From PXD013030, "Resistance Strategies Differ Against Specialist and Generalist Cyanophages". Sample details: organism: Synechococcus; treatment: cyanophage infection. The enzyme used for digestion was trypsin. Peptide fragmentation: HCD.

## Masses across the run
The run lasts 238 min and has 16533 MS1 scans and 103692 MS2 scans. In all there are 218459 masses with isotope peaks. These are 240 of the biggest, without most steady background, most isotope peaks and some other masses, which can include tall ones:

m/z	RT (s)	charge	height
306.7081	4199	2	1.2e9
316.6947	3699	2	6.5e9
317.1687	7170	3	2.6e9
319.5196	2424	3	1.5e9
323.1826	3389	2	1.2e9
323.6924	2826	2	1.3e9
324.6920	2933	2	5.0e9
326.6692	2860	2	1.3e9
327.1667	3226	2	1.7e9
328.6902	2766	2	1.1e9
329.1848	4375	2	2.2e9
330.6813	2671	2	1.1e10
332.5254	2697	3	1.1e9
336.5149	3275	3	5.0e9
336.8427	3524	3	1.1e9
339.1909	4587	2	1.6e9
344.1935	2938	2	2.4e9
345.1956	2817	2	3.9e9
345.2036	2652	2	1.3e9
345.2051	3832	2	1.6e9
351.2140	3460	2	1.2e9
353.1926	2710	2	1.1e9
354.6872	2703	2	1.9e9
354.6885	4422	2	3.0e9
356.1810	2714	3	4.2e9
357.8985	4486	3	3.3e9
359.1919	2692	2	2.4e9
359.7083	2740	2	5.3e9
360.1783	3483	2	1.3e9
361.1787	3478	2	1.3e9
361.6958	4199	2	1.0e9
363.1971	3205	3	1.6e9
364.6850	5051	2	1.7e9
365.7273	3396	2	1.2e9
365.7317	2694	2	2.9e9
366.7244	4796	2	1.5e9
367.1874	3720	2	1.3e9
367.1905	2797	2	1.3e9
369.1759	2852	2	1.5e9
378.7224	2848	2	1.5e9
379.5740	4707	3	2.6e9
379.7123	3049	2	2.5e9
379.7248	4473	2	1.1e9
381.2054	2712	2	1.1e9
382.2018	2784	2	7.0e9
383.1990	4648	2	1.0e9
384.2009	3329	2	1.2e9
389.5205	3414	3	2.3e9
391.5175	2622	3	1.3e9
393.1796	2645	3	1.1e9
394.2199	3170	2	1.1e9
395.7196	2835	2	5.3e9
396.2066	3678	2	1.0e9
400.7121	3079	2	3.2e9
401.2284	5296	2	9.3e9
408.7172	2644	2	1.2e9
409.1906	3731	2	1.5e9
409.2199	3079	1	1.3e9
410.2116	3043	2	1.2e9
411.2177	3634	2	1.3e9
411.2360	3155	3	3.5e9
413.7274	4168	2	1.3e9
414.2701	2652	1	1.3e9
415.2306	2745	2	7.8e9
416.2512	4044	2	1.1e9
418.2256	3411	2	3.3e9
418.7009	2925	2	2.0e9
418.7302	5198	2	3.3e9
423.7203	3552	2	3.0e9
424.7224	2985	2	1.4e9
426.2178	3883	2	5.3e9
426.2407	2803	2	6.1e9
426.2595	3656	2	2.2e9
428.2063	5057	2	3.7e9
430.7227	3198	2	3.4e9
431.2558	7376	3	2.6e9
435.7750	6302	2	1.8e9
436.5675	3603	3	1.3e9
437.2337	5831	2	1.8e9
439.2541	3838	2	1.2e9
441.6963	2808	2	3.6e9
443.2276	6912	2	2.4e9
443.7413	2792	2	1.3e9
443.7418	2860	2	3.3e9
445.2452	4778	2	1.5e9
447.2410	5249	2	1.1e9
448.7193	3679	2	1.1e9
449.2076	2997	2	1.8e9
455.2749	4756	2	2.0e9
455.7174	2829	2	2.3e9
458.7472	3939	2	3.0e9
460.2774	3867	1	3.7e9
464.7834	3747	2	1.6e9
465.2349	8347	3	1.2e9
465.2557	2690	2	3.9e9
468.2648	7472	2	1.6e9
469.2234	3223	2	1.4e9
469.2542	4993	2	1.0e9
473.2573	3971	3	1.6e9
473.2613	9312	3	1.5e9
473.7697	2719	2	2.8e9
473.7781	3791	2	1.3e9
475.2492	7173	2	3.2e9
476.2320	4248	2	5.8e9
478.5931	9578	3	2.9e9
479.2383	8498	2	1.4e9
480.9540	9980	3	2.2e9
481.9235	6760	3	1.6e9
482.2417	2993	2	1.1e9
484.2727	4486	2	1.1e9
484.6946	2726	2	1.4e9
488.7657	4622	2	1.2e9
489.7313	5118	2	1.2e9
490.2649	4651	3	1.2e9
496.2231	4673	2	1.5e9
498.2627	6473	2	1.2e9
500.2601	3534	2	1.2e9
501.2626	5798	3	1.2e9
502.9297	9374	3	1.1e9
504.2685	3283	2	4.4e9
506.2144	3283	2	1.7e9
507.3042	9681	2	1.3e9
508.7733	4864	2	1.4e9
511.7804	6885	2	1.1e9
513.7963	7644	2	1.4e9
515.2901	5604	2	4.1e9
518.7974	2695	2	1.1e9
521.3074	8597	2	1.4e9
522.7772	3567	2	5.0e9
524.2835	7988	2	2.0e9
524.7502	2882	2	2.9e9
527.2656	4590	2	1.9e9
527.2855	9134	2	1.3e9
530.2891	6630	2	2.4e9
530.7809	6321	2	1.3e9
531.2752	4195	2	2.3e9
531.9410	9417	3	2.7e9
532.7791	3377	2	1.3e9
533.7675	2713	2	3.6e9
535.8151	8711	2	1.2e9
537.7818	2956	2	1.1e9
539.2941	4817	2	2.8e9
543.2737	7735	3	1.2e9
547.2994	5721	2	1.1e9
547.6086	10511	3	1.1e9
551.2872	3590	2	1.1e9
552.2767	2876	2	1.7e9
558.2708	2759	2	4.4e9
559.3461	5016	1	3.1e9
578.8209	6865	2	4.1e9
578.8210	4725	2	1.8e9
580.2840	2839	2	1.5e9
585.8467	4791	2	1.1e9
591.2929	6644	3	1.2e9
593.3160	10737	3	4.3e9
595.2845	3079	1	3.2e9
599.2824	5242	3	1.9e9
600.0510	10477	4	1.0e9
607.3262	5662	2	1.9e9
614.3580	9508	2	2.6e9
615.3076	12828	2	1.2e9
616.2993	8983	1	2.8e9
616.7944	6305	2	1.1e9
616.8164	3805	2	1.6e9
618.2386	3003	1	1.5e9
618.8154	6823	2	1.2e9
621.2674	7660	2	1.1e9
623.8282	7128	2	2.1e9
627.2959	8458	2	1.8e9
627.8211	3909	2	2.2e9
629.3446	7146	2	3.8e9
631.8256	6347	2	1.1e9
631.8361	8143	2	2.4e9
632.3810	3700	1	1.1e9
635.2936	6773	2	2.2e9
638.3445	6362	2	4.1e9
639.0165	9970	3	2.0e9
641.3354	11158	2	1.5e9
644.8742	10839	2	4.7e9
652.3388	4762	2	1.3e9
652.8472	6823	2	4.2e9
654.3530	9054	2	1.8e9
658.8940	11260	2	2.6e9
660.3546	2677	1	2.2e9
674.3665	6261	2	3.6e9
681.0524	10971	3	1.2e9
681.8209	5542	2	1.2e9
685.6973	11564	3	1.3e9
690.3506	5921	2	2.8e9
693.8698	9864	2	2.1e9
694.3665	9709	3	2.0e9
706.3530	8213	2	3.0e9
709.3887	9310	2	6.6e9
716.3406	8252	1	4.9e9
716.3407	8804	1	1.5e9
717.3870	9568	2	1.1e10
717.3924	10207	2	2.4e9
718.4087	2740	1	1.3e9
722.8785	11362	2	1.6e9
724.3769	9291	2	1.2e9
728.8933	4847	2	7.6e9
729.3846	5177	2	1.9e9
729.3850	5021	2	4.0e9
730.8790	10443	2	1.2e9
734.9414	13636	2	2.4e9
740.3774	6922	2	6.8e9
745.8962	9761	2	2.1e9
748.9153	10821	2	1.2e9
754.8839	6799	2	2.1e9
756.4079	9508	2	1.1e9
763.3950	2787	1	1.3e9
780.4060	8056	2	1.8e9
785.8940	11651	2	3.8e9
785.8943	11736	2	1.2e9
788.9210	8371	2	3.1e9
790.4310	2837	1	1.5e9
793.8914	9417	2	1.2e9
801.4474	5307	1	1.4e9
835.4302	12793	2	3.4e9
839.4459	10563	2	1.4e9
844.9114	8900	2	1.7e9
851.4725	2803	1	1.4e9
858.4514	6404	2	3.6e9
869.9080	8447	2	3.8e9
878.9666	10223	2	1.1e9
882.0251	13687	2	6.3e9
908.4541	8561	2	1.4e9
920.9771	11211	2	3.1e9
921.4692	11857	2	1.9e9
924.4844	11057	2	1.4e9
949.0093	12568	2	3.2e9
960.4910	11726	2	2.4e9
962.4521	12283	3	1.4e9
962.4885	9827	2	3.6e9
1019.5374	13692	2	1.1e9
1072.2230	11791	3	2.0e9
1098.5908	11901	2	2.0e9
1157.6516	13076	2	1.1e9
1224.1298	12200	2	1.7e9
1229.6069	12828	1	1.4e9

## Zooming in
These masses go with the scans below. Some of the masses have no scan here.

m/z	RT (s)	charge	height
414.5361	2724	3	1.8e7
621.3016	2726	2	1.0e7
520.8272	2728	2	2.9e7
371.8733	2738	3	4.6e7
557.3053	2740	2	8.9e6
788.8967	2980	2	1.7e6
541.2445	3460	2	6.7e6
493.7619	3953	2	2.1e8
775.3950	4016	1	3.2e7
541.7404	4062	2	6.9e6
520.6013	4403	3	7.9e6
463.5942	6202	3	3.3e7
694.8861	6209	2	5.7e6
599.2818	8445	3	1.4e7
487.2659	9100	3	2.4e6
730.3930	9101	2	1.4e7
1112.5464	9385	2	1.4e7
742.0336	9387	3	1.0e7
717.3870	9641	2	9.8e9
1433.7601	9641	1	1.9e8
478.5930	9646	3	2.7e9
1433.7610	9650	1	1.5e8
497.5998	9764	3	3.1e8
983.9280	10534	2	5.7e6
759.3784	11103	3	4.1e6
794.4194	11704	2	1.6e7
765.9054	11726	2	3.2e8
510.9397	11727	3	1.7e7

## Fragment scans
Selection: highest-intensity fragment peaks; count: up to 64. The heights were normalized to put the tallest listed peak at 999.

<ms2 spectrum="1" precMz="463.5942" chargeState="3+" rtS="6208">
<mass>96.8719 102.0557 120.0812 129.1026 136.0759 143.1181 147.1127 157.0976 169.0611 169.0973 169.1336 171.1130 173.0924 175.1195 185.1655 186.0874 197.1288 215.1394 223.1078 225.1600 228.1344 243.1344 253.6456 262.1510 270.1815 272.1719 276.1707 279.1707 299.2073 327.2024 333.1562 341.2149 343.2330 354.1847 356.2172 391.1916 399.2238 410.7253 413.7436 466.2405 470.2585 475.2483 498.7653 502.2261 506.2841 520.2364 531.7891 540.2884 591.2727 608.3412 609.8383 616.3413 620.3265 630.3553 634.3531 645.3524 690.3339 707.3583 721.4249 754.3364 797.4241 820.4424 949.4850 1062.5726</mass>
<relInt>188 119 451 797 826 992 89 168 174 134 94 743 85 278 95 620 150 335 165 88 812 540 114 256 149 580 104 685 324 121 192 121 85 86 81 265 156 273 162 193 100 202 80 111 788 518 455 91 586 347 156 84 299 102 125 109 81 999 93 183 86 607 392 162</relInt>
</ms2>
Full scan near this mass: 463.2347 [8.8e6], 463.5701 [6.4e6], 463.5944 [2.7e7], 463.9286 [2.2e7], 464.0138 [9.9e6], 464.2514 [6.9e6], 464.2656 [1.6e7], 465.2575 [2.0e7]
Likeliest peptide: VAGVLEISNPHPR [confident, 99%]
Explained peaks: 175.12 y1 | 272.17 y2 | 506.28 y4 | 253.65 y4^2 | 620.33 y5 | 707.36 y6 | 354.18 y6^2 | 820.44 y7 | 410.73 y7^2 | 949.49 y8 | 475.25 y8^2 | 1062.57 y9 | 531.79 y9^2 | 609.84 y11^2 | 645.35 y12^2 | 171.11 b2 | 228.13 b3 | 327.20 b4 | 690.33 y6-17 | 466.24 y8-18^2 | 143.12 a2 | 299.21 a4 | 129.10 GV-28 internal | 157.10 GV internal | 215.14 LE-28 internal | 243.13 LE internal | 270.18 GVL internal | 356.22 LEI internal | 399.22 GVLE internal | 102.06 Imm-E

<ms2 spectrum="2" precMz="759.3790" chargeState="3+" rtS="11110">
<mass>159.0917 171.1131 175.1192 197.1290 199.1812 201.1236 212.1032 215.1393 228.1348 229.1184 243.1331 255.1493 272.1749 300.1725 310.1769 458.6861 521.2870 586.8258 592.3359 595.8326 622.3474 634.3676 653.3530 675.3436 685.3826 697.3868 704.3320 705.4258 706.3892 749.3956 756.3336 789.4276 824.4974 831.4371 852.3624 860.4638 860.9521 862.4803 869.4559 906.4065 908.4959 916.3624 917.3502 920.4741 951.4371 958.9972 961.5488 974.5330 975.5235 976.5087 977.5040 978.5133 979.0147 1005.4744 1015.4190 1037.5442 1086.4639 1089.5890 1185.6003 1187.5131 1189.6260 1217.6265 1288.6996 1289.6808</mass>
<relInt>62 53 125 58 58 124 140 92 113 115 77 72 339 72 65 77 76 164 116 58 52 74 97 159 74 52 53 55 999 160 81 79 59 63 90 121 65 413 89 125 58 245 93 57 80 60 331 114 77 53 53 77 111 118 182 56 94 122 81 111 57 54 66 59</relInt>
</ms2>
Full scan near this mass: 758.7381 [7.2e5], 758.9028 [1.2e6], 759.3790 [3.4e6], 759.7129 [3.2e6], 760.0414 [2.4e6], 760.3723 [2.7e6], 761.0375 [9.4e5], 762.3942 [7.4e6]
Likeliest peptide: NGVHIIDLVQTAVC(cam)M(ox)NNAYK [confident, 99%]
Explained peaks: 310.18 y2 | 756.33 y6 | 916.36 y7 | 458.69 y7^2 | 1015.42 y8 | 1086.46 y9 | 1187.51 y10 | 521.29 b5 | 634.37 b6 | 749.40 b7 | 862.48 b8 | 961.55 b9 | 1089.59 b10 | 595.83 b11^2 | 852.36 y7-64 | 951.44 y8-64 | 586.83 b11-18^2 | 622.35 b12-18^2

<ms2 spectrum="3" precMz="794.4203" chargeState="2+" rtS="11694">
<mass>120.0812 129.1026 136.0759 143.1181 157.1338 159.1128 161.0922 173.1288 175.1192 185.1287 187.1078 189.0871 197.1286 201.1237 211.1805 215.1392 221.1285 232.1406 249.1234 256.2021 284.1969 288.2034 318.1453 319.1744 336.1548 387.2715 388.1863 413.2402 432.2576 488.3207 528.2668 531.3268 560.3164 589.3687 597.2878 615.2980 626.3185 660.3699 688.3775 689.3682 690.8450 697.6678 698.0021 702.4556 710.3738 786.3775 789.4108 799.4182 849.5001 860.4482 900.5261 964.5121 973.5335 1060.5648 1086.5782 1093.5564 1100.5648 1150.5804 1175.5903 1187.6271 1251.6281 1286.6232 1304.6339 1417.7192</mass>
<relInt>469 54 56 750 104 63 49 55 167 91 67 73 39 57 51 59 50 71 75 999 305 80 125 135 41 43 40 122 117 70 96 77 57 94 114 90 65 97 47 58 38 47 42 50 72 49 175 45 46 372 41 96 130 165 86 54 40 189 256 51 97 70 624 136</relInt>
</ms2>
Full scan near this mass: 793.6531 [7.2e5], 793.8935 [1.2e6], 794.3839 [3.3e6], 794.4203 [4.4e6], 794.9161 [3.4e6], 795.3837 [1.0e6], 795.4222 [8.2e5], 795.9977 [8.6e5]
Likeliest peptide: (cam)-LLEDSLAEEVLSGR [leaning, 80%]
Explained peaks: 175.12 y1 | 232.14 y2 | 319.17 y3 | 432.26 y4 | 531.33 y5 | 660.37 y6 | 789.41 y7 | 860.45 y8 | 973.53 y9 | 1060.56 y10 | 1175.59 y11 | 1304.63 y12 | 1417.72 y13 | 284.20 b2 | 413.24 b3 | 528.27 b4 | 615.30 b5 | 799.42 b7 | 1286.62 y12-18 | 597.29 b5-18 | 710.37 b6-18 | 143.12 a1 | 256.20 a2 | 157.13 LA-28 internal | 173.13 SL-28 internal | 185.13 LA internal | 201.12 SL internal

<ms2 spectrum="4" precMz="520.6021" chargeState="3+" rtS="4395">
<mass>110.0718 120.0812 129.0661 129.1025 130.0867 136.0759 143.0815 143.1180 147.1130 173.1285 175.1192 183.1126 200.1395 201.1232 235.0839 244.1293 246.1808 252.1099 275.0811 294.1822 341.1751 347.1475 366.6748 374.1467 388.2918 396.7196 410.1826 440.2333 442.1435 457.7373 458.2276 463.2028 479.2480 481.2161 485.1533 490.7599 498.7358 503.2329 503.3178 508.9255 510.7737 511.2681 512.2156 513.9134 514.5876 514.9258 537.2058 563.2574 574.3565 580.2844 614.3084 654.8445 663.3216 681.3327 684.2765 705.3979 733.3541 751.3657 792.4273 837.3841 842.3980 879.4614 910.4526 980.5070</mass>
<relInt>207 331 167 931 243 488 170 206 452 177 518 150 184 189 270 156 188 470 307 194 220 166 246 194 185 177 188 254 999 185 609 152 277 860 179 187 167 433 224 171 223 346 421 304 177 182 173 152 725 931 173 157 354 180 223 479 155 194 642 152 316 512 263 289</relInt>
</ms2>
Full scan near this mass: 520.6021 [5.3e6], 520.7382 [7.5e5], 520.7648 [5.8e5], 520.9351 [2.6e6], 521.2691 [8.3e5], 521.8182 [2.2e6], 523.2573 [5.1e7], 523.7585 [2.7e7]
Likeliest peptide: NHGTAVTSSMADKLK [confident, 99%]
Explained peaks: 147.11 y1 | 388.29 y3 | 503.32 y4 | 574.36 y5 | 705.40 y6 | 792.43 y7 | 396.72 y7^2 | 879.46 y8 | 440.23 y8^2 | 980.51 y9 | 490.76 y9^2 | 654.84 y13^2 | 252.11 b2 | 410.18 b4 | 481.22 b5 | 580.28 b6 | 681.33 b7 | 341.18 b7^2 | 129.10 y1-18 | 130.09 y1-17 | 235.08 b2-17 | 463.20 b5-18 | 563.26 b6-17 | 663.32 b7-18 | 837.38 b9-18 | 514.93 p-17^3 | 173.13 VT-28 internal | 183.11 VT-18 internal | 201.12 VT internal | 244.13 DK internal | 110.07 Imm-H

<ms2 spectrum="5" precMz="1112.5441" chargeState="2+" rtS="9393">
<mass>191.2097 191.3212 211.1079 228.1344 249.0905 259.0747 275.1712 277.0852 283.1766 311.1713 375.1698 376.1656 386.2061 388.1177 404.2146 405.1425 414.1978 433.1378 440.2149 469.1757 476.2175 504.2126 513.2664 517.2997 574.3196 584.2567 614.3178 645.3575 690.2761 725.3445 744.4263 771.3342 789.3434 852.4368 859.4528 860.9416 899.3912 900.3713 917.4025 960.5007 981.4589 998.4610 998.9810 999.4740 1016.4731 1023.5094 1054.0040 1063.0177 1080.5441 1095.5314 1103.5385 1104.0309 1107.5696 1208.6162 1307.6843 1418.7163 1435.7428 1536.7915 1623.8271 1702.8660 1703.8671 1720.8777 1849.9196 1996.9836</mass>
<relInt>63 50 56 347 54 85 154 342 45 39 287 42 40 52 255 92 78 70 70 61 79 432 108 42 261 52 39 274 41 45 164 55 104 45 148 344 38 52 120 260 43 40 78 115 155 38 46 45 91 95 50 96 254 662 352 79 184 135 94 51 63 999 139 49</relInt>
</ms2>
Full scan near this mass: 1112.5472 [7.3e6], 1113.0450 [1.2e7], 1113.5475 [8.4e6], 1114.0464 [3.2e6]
Likeliest peptide: VQM(ox)EPSTQVTFTDVAGIEGAK [confident, 99%]
Explained peaks: 275.17 y3 | 404.21 y4 | 517.30 y5 | 574.32 y6 | 645.36 y7 | 744.43 y8 | 859.45 y9 | 960.50 y10 | 1107.57 y11 | 1208.62 y12 | 1307.68 y13 | 1435.74 y14 | 1536.79 y15 | 1623.83 y16 | 1720.88 y17 | 860.94 y17^2 | 1849.92 y18 | 998.98 y19^2 | 1063.02 y20^2 | 228.13 b2 | 375.17 b3 | 504.21 b4 | 789.34 b7 | 917.40 b8 | 1016.47 b9 | 386.21 y4-18 | 1418.72 y14-17 | 1702.87 y17-18 | 852.44 y17-17^2 | 1054.00 y20-18^2 | 211.11 b2-17 | 311.17 b3-64 | 440.21 b4-64 | 725.34 b7-64 | 771.33 b7-18 | 899.39 b8-18 | 900.37 b8-17 | 998.46 b9-18 | 476.22 a4 | 1080.54 p-64^2 | 1103.54 p-18^2 | 1104.03 p-17^2 | 249.09 M(ox)E-28 internal | 259.07 M(ox)E-18 internal | 277.09 M(ox)E internal | 405.14 QM(ox)E internal | 414.20 PSTQ internal | 513.27 PSTQV internal | 614.32 PSTQVT internal | 999.47 y19^2+i | 1703.87 y17-18+i

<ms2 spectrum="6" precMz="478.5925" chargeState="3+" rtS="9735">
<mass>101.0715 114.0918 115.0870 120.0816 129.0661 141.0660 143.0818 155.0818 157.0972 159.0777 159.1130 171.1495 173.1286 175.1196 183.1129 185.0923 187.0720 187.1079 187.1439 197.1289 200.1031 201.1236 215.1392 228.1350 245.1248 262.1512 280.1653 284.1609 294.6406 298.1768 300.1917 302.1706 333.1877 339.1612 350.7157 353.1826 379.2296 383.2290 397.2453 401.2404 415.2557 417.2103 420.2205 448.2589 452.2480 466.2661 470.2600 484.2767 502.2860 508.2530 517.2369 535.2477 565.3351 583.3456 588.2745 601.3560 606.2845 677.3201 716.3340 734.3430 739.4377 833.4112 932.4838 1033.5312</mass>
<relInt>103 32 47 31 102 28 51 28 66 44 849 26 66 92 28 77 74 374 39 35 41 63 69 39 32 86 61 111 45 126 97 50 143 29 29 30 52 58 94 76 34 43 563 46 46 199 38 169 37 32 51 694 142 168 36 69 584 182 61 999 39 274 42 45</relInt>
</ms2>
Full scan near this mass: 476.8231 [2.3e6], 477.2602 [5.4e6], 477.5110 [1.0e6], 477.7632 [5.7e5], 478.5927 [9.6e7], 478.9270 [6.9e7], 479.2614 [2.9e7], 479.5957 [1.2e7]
Likeliest peptide: SVITTVVGAADSASR [confident, 99%]
Explained peaks: 175.12 y1 | 262.15 y2 | 333.19 y3 | 420.22 y4 | 535.25 y5 | 606.28 y6 | 677.32 y7 | 339.16 y7^2 | 734.34 y8 | 833.41 y9 | 417.21 y9^2 | 932.48 y10 | 1033.53 y11 | 187.11 b2 | 300.19 b3 | 401.24 b4 | 502.29 b5 | 601.36 b6 | 245.12 y2-17 | 517.24 y5-18 | 588.27 y6-18 | 294.64 y6-18^2 | 716.33 y8-18 | 383.23 b4-18 | 484.28 b5-18 | 583.35 b6-18 | 739.44 b8-18 | 159.11 a2 | 101.07 GA-28 internal | 115.09 AA-28 internal | 129.07 GA internal | 141.07 SA-18 internal | 143.08 AA internal | 157.10 VG internal | 159.08 SA internal | 173.13 TV-28 internal | 183.11 TV-18 internal | 187.07 AD internal | 187.14 IT-28 internal | 197.13 IT-18 internal | 200.10 GAA internal | 201.12 TV internal | 215.14 IT internal | 228.14 VGA internal | 284.16 TTV-18 internal | 302.17 TTV internal | 415.26 VITT internal

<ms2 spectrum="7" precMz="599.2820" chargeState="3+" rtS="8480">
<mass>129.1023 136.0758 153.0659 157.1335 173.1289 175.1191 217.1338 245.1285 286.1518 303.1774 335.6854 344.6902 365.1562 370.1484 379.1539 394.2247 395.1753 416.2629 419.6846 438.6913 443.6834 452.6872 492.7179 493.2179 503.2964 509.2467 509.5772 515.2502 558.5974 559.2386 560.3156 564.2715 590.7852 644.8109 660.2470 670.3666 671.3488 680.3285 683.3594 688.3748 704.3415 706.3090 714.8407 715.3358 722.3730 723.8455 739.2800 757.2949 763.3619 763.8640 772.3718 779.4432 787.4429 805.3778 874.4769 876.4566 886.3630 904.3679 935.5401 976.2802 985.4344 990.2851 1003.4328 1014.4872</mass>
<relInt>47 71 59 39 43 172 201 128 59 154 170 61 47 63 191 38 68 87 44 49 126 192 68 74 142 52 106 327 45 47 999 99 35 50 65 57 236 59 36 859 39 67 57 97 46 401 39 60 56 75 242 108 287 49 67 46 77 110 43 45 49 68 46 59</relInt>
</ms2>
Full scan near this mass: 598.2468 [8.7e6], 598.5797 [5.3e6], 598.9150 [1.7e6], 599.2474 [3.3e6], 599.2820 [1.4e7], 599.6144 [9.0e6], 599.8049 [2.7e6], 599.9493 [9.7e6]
Likeliest peptide: unidentified

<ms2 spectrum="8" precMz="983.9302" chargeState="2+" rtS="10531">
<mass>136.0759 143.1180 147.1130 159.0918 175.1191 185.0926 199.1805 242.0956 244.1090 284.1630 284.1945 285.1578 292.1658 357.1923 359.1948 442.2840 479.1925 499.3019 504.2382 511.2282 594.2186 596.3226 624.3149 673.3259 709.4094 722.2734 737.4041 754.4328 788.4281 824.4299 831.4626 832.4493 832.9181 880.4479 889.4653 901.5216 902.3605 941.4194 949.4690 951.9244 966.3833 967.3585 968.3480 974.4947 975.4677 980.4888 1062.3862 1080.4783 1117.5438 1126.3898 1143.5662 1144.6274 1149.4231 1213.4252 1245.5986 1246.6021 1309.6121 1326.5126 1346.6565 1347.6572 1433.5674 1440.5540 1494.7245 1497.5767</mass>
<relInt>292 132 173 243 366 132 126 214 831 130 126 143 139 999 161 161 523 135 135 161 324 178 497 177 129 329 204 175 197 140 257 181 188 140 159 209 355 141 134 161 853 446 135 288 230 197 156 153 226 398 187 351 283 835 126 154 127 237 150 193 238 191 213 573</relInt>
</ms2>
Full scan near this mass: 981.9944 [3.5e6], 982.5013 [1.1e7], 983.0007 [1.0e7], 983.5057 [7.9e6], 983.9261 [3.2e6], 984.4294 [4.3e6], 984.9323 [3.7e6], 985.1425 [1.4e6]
Likeliest peptide: WGLLGNLSC(cam)PM(ox)GADGC(cam)DK [confident, 99%]
Explained peaks: 147.11 y1 | 479.19 y4 | 594.22 y5 | 722.27 y7 | 1126.39 y10 | 1213.43 y11 | 1326.51 y12 | 1440.55 y13 | 1497.58 y14 | 244.11 b2 | 357.19 b3 | 754.43 b7 | 1149.42 y11-64 | 624.31 b6-17 | 737.40 b7-17 | 824.43 b8-17 | 951.92 p-64^2 | 284.19 GLL internal | 285.16 LGN internal | 159.09 Imm-W

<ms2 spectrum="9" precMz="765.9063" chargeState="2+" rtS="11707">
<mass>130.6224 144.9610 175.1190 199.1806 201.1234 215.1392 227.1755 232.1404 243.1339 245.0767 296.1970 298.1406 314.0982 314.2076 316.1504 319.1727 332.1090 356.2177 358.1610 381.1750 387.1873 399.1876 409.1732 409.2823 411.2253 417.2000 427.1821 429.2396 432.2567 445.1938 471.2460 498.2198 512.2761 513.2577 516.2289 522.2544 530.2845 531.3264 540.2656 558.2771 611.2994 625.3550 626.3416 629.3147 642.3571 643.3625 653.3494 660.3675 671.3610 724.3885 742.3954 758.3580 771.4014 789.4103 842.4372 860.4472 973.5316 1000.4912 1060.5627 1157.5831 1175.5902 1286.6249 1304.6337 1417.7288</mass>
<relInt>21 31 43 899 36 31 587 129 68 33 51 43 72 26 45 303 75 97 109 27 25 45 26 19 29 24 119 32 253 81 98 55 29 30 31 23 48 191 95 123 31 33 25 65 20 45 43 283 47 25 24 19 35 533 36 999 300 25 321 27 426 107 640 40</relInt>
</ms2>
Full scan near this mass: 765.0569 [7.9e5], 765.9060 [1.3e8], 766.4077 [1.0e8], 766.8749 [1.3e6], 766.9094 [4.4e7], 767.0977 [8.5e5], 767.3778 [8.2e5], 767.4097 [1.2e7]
Likeliest peptide: LLEDSLAEEVLSGR [confident, 99%]
Explained peaks: 175.12 y1 | 232.14 y2 | 319.17 y3 | 432.26 y4 | 531.33 y5 | 660.37 y6 | 789.41 y7 | 860.45 y8 | 973.53 y9 | 1060.56 y10 | 1175.59 y11 | 1304.63 y12 | 1417.73 y13 | 227.18 b2 | 356.22 b3 | 471.25 b4 | 558.28 b5 | 671.36 b6 | 742.40 b7 | 1000.49 b9 | 642.36 y6-18 | 771.40 y7-18 | 842.44 y8-18 | 1157.58 y11-18 | 1286.62 y12-18 | 540.27 b5-18 | 653.35 b6-18 | 724.39 b7-18 | 199.18 a2 | 530.28 a5 | 643.36 a6 | 201.12 SL internal | 215.14 LE-28 internal | 243.13 LE internal | 245.08 ED internal | 298.14 DSL-18 internal | 314.10 EDS-18 internal | 316.15 DSL internal | 332.11 EDS internal | 358.16 LED internal | 387.19 DSLA internal | 445.19 LEDS internal

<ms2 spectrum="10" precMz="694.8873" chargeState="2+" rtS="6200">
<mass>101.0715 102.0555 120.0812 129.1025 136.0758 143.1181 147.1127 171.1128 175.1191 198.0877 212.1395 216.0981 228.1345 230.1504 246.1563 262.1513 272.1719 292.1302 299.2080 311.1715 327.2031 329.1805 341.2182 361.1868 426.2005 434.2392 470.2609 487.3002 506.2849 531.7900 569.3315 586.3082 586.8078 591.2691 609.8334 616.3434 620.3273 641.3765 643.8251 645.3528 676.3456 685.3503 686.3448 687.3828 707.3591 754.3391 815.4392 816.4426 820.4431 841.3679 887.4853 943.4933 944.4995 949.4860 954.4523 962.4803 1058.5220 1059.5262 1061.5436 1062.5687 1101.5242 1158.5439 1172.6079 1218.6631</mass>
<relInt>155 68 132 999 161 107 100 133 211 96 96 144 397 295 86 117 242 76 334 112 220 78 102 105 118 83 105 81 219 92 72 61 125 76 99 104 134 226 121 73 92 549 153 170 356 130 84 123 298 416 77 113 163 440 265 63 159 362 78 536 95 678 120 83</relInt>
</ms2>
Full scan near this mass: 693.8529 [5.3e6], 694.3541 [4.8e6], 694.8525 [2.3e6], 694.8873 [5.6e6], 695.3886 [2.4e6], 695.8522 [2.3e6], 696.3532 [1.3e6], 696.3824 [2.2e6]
The same neutral mass as scan 1, at another charge and at about the same time. The peaks in common include scan 1's y5, y6, y7, y8, y9, y9^2, y11^2 and y12^2.
Likeliest peptide: VAGVLEISNPHPR [confident, 99%]
Explained peaks: 175.12 y1 | 272.17 y2 | 506.28 y4 | 620.33 y5 | 707.36 y6 | 820.44 y7 | 949.49 y8 | 1062.57 y9 | 531.79 y9^2 | 1218.66 y11 | 609.83 y11^2 | 645.35 y12^2 | 171.11 b2 | 228.13 b3 | 327.20 b4 | 569.33 b6 | 143.12 a2 | 299.21 a4 | 341.22 AGVL internal | 102.06 Imm-E

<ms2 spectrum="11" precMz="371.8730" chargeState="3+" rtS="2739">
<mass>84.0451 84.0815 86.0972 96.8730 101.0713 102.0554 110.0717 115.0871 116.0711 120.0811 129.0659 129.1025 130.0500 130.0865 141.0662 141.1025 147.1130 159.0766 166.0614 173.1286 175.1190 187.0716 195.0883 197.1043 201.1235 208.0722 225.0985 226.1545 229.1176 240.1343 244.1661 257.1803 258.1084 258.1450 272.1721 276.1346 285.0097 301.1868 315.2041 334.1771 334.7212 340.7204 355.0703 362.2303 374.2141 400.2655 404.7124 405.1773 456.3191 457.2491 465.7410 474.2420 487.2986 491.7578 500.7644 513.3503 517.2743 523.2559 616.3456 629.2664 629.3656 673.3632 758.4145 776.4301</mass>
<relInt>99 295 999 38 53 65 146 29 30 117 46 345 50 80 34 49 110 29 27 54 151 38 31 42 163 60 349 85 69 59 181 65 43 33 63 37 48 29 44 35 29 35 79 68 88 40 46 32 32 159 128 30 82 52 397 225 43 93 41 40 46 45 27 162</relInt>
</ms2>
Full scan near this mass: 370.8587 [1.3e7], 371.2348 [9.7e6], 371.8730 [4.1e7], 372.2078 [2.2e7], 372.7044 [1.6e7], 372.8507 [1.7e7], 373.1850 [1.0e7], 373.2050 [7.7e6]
Likeliest peptide: ISHFQEKPK [confident, 99%]
Explained peaks: 147.11 y1 | 244.17 y2 | 629.37 y5 | 776.43 y6 | 457.25 y7^2 | 500.76 y8^2 | 334.18 y8^3 | 201.12 b2 | 129.10 y1-18 | 130.09 y1-17 | 226.15 y2-18 | 758.41 y6-18 | 491.76 y8-18^2 | 173.13 a2 | 197.10 SH-28 internal | 225.10 SH internal | 240.13 EK-18 internal | 258.11 QE internal | 258.15 EK internal | 276.13 FQ internal | 405.18 FQE internal | 84.05 Imm-E-18 | 84.08 Imm-K-17 | 86.10 Imm-L/I | 101.07 Imm-Q | 102.06 Imm-E | 110.07 Imm-H | 120.08 Imm-F

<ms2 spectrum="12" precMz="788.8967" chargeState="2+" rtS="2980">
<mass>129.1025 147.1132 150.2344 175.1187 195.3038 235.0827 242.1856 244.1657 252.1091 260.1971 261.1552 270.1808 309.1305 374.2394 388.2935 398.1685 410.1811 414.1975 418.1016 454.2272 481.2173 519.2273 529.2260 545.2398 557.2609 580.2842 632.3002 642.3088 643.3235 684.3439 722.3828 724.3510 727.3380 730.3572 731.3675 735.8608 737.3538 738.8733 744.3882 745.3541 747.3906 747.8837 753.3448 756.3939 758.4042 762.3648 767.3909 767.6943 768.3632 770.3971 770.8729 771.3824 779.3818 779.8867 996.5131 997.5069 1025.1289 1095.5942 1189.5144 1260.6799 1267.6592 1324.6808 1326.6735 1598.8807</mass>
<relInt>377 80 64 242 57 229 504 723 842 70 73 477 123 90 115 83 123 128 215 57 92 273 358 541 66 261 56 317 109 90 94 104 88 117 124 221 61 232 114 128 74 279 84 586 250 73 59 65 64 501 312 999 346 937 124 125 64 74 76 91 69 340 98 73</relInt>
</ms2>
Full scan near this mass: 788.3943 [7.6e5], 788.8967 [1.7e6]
Likeliest peptide: NHGTAVTSSM(ox)ADKLK via the M+1 peak [confident, 99%]
Explained peaks: 147.11 y1 | 260.20 y2 | 388.29 y3 | 996.51 y9 | 1267.66 y12 | 1324.68 y13 | 731.37 y14^2 | 252.11 b2 | 309.13 b3 | 410.18 b4 | 481.22 b5 | 580.28 b6 | 768.36 b8 | 129.10 y1-18 | 242.19 y2-18 | 1260.68 y13-64 | 235.08 b2-17 | 756.39 p-64^2 | 779.38 p-18^2 | 779.89 p-17^2

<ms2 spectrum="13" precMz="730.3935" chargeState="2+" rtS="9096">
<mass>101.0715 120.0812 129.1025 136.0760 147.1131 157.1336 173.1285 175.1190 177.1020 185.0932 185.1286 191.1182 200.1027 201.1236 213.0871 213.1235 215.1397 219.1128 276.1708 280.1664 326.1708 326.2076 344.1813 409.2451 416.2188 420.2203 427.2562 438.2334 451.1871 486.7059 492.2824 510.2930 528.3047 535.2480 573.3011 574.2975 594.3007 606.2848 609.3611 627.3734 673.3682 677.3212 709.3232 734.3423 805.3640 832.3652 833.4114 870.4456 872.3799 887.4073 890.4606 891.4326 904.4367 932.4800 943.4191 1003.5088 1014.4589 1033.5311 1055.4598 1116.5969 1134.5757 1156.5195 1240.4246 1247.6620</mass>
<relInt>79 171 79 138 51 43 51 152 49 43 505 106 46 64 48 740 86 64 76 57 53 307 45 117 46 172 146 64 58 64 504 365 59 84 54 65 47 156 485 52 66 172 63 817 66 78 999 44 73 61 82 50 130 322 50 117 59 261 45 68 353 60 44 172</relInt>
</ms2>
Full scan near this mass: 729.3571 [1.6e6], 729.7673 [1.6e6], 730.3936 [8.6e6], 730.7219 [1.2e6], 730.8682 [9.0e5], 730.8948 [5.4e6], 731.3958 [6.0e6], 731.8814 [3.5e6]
Compared with scan 6, this peptide measures about 26.02 Da heavier. Shared peaks include that scan's y4, y5, y6, y7, y8, y9, y10 and y11. Moved by the same mass: scan 6's b2 to 213.12, b3 to 326.21, b4 to 427.26, b5 to 528.30, b6 to 627.37.
Likeliest peptide: (+26)-SVITTVVGAADSASR [fairly confident, 85%]
Explained peaks: 175.12 y1 | 420.22 y4 | 535.25 y5 | 606.28 y6 | 677.32 y7 | 734.34 y8 | 833.41 y9 | 932.48 y10 | 1033.53 y11 | 1134.58 y12 | 1247.66 y13 | 213.12 b2 | 326.21 b3 | 427.26 b4 | 528.30 b5 | 627.37 b6 | 409.25 b4-18 | 510.29 b5-18 | 609.36 b6-18 | 185.13 a2 | 173.13 TV-28 internal | 200.10 GAA internal | 201.12 TV internal | 215.14 IT internal

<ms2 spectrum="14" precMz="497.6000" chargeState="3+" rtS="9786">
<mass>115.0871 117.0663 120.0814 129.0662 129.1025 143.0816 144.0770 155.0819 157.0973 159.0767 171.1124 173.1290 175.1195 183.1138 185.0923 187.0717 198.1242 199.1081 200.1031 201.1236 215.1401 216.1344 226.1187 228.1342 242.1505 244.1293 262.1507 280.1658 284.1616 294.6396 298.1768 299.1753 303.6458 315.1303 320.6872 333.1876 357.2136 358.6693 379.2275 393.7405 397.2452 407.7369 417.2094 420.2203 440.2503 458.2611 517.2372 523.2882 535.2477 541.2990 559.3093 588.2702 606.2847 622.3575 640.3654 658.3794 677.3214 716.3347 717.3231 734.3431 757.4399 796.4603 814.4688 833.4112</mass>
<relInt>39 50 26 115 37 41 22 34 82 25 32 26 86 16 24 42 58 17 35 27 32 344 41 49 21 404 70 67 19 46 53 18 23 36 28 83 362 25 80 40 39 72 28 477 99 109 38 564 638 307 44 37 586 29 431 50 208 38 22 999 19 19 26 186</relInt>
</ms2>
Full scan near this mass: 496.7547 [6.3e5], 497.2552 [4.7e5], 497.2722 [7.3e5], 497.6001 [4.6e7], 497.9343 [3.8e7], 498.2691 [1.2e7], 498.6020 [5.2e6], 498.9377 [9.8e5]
Compared with scan 6, this peptide measures about 57.02 Da heavier. Shared peaks include that scan's y3, y4, y5, y6, y7, y8, y9 and y9^2. Moved by the same mass: that scan's b2 to 244.13, b3 to 357.21, b4 to 458.26, b5 to 559.31, b6 to 658.38.
Likeliest peptide: (cam)-SVITTVVGAADSASR [leaning, 75%]
Explained peaks: 175.12 y1 | 262.15 y2 | 333.19 y3 | 420.22 y4 | 535.25 y5 | 606.28 y6 | 303.65 y6^2 | 677.32 y7 | 734.34 y8 | 833.41 y9 | 417.21 y9^2 | 244.13 b2 | 357.21 b3 | 458.26 b4 | 559.31 b5 | 658.38 b6 | 757.44 b7 | 814.47 b8 | 517.24 y5-18 | 588.27 y6-18 | 294.64 y6-18^2 | 716.33 y8-18 | 717.32 y8-17 | 358.67 y8-18^2 | 226.12 b2-18 | 440.25 b4-18 | 541.30 b5-18 | 640.37 b6-18 | 796.46 b8-18 | 117.07 a1 | 216.13 a2 | 115.09 AA-28 internal | 129.07 GA internal | 129.10 VG-28 internal | 143.08 AA internal | 157.10 VG internal | 159.08 SA internal | 173.13 TV-28 internal | 183.11 TV-18 internal | 187.07 AD internal | 200.10 GAA internal | 201.12 TV internal | 215.14 IT internal | 228.13 VGA internal | 315.13 GAAD internal

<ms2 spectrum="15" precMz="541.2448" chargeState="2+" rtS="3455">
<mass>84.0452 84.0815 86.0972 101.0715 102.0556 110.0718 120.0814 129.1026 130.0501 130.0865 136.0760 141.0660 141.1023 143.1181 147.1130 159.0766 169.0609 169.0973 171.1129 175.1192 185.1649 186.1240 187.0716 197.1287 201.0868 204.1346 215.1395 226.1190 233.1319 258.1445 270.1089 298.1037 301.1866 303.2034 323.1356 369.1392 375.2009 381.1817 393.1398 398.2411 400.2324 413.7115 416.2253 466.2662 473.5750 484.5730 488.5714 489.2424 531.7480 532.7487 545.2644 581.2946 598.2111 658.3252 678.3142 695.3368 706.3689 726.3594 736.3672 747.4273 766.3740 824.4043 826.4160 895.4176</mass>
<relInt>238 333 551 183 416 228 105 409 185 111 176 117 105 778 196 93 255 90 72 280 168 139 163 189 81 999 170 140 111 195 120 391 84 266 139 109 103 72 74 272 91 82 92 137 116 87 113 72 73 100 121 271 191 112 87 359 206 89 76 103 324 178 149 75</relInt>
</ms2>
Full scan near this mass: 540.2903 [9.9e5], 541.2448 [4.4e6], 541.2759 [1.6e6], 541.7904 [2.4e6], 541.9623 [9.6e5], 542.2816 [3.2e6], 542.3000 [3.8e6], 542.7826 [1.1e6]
Likeliest peptide: EGEANDYVGK [confident, 99%]
Explained peaks: 147.11 y1 | 204.13 y2 | 303.20 y3 | 466.27 y4 | 581.29 y5 | 695.34 y6 | 766.37 y7 | 895.42 y8 | 187.07 b2 | 129.10 y1-18 | 130.09 y1-17 | 186.12 y2-18 | 678.31 y6-17 | 169.06 b2-18 | 298.10 b3-18 | 369.14 b4-18 | 598.21 b6-18 | 102.06 a1 | 159.08 a2 | 393.14 NDY internal | 84.05 Imm-E-18 | 84.08 Imm-K-17 | 136.08 Imm-Y

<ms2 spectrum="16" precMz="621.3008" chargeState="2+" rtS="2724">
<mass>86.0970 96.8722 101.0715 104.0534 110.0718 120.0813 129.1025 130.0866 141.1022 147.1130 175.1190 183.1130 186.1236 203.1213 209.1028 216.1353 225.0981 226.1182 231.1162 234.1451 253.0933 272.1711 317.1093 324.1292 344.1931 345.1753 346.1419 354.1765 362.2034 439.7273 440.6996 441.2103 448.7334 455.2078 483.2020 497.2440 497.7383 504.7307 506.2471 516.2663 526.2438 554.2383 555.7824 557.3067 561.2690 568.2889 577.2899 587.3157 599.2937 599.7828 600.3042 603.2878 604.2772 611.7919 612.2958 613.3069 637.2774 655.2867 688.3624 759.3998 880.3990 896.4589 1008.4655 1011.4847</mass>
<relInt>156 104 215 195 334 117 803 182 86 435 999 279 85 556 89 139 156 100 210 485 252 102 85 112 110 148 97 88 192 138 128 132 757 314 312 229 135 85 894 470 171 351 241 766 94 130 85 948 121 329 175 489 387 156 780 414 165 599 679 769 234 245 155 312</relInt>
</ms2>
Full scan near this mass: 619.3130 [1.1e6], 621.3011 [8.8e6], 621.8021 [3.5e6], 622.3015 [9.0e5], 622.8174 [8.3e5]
Likeliest peptide: MVDHATPQQSK [confident, 99%]
Explained peaks: 147.11 y1 | 234.15 y2 | 362.20 y3 | 587.32 y5 | 688.36 y6 | 759.40 y7 | 896.46 y8 | 448.73 y8^2 | 1011.48 y9 | 506.25 y9^2 | 555.78 y10^2 | 231.12 b2 | 346.14 b3 | 483.20 b4 | 554.24 b5 | 655.29 b6 | 880.40 b8 | 440.70 b8^2 | 1008.47 b9 | 504.73 b9^2 | 129.10 y1-18 | 130.09 y1-17 | 216.14 y2-18 | 344.19 y3-18 | 345.18 y3-17 | 439.73 y8-18^2 | 497.24 y9-18^2 | 497.74 y9-17^2 | 637.28 b6-18 | 203.12 a2 | 455.21 a4 | 526.24 a5 | 612.30 p-18^2 | 209.10 HA internal | 225.10 DH-28 internal | 226.12 PQ internal | 253.09 DH internal | 324.13 DHA internal | 354.18 PQQ internal | 441.21 PQQS internal | 101.07 Imm-Q | 104.05 Imm-M | 110.07 Imm-H

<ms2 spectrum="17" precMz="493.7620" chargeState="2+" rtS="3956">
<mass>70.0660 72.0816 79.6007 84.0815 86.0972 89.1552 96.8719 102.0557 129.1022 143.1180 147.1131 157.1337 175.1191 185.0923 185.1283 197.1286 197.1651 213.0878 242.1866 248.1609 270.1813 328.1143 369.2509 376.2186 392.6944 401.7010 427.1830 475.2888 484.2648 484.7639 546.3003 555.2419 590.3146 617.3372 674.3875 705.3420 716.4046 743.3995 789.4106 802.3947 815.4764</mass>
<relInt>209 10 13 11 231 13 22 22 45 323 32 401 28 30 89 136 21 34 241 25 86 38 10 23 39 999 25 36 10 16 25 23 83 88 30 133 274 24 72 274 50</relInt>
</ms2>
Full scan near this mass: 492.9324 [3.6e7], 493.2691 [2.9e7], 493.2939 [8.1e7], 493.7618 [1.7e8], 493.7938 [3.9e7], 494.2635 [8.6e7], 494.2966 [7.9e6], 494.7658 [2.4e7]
Likeliest peptide: AIPDDVQTK [confident, 99%]
Explained peaks: 147.11 y1 | 248.16 y2 | 376.22 y3 | 475.29 y4 | 590.31 y5 | 705.34 y6 | 802.39 y7 | 401.70 y7^2 | 185.13 b2 | 129.10 y1-18 | 392.69 y7-18^2 | 157.13 a2 | 185.09 PD-28 internal | 213.09 PD internal | 328.11 PDD internal | 427.18 PDDV internal | 555.24 PDDVQ internal | 70.07 Imm-P | 72.08 Imm-V | 84.08 Imm-K-17 | 86.10 Imm-L/I

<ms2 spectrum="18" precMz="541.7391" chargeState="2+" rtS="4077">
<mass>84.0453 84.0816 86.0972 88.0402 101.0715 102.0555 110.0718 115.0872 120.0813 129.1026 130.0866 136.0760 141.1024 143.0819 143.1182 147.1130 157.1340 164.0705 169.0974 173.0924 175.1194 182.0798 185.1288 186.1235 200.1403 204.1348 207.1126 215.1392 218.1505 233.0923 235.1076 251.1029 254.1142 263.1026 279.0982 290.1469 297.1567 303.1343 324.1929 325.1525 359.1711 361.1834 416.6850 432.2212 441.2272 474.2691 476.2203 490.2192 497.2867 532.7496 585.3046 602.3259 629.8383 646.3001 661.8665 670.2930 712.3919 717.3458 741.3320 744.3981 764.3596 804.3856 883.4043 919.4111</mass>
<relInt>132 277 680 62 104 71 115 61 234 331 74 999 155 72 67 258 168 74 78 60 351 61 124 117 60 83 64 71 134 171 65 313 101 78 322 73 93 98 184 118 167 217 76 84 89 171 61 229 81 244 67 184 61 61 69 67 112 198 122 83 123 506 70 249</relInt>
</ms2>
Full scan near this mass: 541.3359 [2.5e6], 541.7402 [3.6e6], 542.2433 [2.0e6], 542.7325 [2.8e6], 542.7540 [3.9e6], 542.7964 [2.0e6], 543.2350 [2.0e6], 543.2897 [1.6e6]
Likeliest peptide: YDSDQLADR [fairly confident, 90%]
Explained peaks: 175.12 y1 | 290.15 y2 | 361.18 y3 | 474.27 y4 | 602.33 y5 | 804.39 y7 | 919.41 y8 | 279.10 b2 | 585.30 y5-17 | 251.10 a2 | 157.13 LA-28 internal | 185.13 LA internal | 84.05 Imm-Q-17 | 86.10 Imm-L/I | 88.04 Imm-D | 101.07 Imm-Q | 136.08 Imm-Y

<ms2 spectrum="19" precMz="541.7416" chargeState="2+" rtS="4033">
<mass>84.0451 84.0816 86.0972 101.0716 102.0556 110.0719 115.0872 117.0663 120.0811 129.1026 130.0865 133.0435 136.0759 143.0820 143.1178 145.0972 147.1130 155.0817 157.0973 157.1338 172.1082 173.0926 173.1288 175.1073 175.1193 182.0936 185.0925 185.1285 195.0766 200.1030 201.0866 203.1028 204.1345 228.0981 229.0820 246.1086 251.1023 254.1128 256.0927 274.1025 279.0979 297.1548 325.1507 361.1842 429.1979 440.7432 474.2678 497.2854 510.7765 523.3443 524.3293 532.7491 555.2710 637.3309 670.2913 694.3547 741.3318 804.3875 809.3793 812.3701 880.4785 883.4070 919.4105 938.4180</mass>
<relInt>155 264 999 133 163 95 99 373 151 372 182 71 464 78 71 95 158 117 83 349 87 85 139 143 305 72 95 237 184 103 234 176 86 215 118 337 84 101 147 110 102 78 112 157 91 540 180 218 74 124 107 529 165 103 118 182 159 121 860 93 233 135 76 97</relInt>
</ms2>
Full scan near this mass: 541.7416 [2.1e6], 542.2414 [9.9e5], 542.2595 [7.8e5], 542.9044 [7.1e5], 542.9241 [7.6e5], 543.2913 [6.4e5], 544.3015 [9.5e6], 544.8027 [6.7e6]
The same precursor as scan 18. Shared peaks include that scan's b2, y1, y3, y4, y7 and y8.
Likeliest peptide: YDSDQLADR [confident, 99%]
Explained peaks: 175.12 y1 | 361.18 y3 | 474.27 y4 | 804.39 y7 | 919.41 y8 | 279.10 b2 | 251.10 a2 | 84.05 Imm-Q-17 | 86.10 Imm-L/I | 101.07 Imm-Q | 136.08 Imm-Y

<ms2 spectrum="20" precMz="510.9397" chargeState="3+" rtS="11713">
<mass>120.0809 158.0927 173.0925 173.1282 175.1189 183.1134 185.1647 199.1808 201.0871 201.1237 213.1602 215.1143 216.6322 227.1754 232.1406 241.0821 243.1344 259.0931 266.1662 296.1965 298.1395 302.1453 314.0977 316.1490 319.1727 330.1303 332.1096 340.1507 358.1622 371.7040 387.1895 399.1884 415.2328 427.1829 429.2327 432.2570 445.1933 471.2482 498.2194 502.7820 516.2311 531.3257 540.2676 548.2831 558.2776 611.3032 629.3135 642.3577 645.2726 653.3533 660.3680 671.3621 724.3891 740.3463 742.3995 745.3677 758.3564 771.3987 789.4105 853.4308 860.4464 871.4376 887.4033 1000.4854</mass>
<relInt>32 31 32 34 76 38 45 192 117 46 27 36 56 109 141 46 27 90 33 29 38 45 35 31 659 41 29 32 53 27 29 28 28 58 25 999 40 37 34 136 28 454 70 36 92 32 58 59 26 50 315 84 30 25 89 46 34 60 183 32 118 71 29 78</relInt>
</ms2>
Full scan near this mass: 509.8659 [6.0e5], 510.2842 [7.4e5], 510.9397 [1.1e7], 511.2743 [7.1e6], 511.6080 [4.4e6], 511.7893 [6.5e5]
The same neutral mass as scan 9, in a different charge state and at about the same time. Recurring here: scan 9's y1, y2, y3, y4, y5, y6, y7 and y8.
Likeliest peptide: LLEDSLAEEVLSGR [confident, 99%]
Explained peaks: 175.12 y1 | 232.14 y2 | 319.17 y3 | 432.26 y4 | 216.63 y4^2 | 531.33 y5 | 266.17 y5^2 | 660.37 y6 | 789.41 y7 | 860.45 y8 | 227.18 b2 | 471.25 b4 | 558.28 b5 | 671.36 b6 | 742.40 b7 | 871.44 b8 | 1000.49 b9 | 158.09 y1-17 | 215.11 y2-17 | 302.15 y3-17 | 415.23 y4-17 | 642.36 y6-18 | 771.40 y7-18 | 540.27 b5-18 | 653.35 b6-18 | 724.39 b7-18 | 853.43 b8-18 | 199.18 a2 | 173.09 AE-28 internal | 173.13 SL-28 internal | 183.11 SL-18 internal | 185.16 VL-28 internal | 201.09 AE internal | 201.12 SL internal | 213.16 VL internal | 241.08 EE-18 internal | 243.13 LE internal | 259.09 EE internal | 298.14 DSL-18 internal | 314.10 EDS-18 internal | 316.15 DSL internal | 330.13 AEE internal | 332.11 EDS internal | 340.15 LED-18 internal | 358.16 LED internal | 387.19 DSLA internal | 429.23 EVLS internal | 445.19 LEDS internal

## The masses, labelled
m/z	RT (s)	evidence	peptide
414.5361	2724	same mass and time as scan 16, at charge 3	MVDHATPQQSK
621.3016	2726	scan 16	MVDHATPQQSK
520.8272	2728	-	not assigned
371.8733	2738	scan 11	ISHFQEKPK
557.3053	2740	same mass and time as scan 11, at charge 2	ISHFQEKPK
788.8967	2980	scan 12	NHGTAVTSSM(ox)ADKLK via the M+1 peak
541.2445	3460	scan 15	EGEANDYVGK
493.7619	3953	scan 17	AIPDDVQTK
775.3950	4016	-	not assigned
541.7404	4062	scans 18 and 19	YDSDQLADR
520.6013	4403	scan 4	NHGTAVTSSMADKLK
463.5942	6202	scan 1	VAGVLEISNPHPR
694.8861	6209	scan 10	VAGVLEISNPHPR
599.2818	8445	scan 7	not assigned
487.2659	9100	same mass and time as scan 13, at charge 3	(+26)-SVITTVVGAADSASR
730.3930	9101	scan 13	(+26)-SVITTVVGAADSASR
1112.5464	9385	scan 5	VQM(ox)EPSTQVTFTDVAGIEGAK
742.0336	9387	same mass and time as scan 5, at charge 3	VQM(ox)EPSTQVTFTDVAGIEGAK
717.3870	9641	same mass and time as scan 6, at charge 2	SVITTVVGAADSASR
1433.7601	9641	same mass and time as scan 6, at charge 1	SVITTVVGAADSASR
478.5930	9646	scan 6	SVITTVVGAADSASR
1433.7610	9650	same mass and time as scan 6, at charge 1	SVITTVVGAADSASR
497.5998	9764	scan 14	(cam)-SVITTVVGAADSASR (uncertain)
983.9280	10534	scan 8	WGLLGNLSC(cam)PM(ox)GADGC(cam)DK
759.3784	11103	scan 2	NGVHIIDLVQTAVC(cam)M(ox)NNAYK
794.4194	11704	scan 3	(cam)-LLEDSLAEEVLSGR (uncertain)
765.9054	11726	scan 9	LLEDSLAEEVLSGR
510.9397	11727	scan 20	LLEDSLAEEVLSGR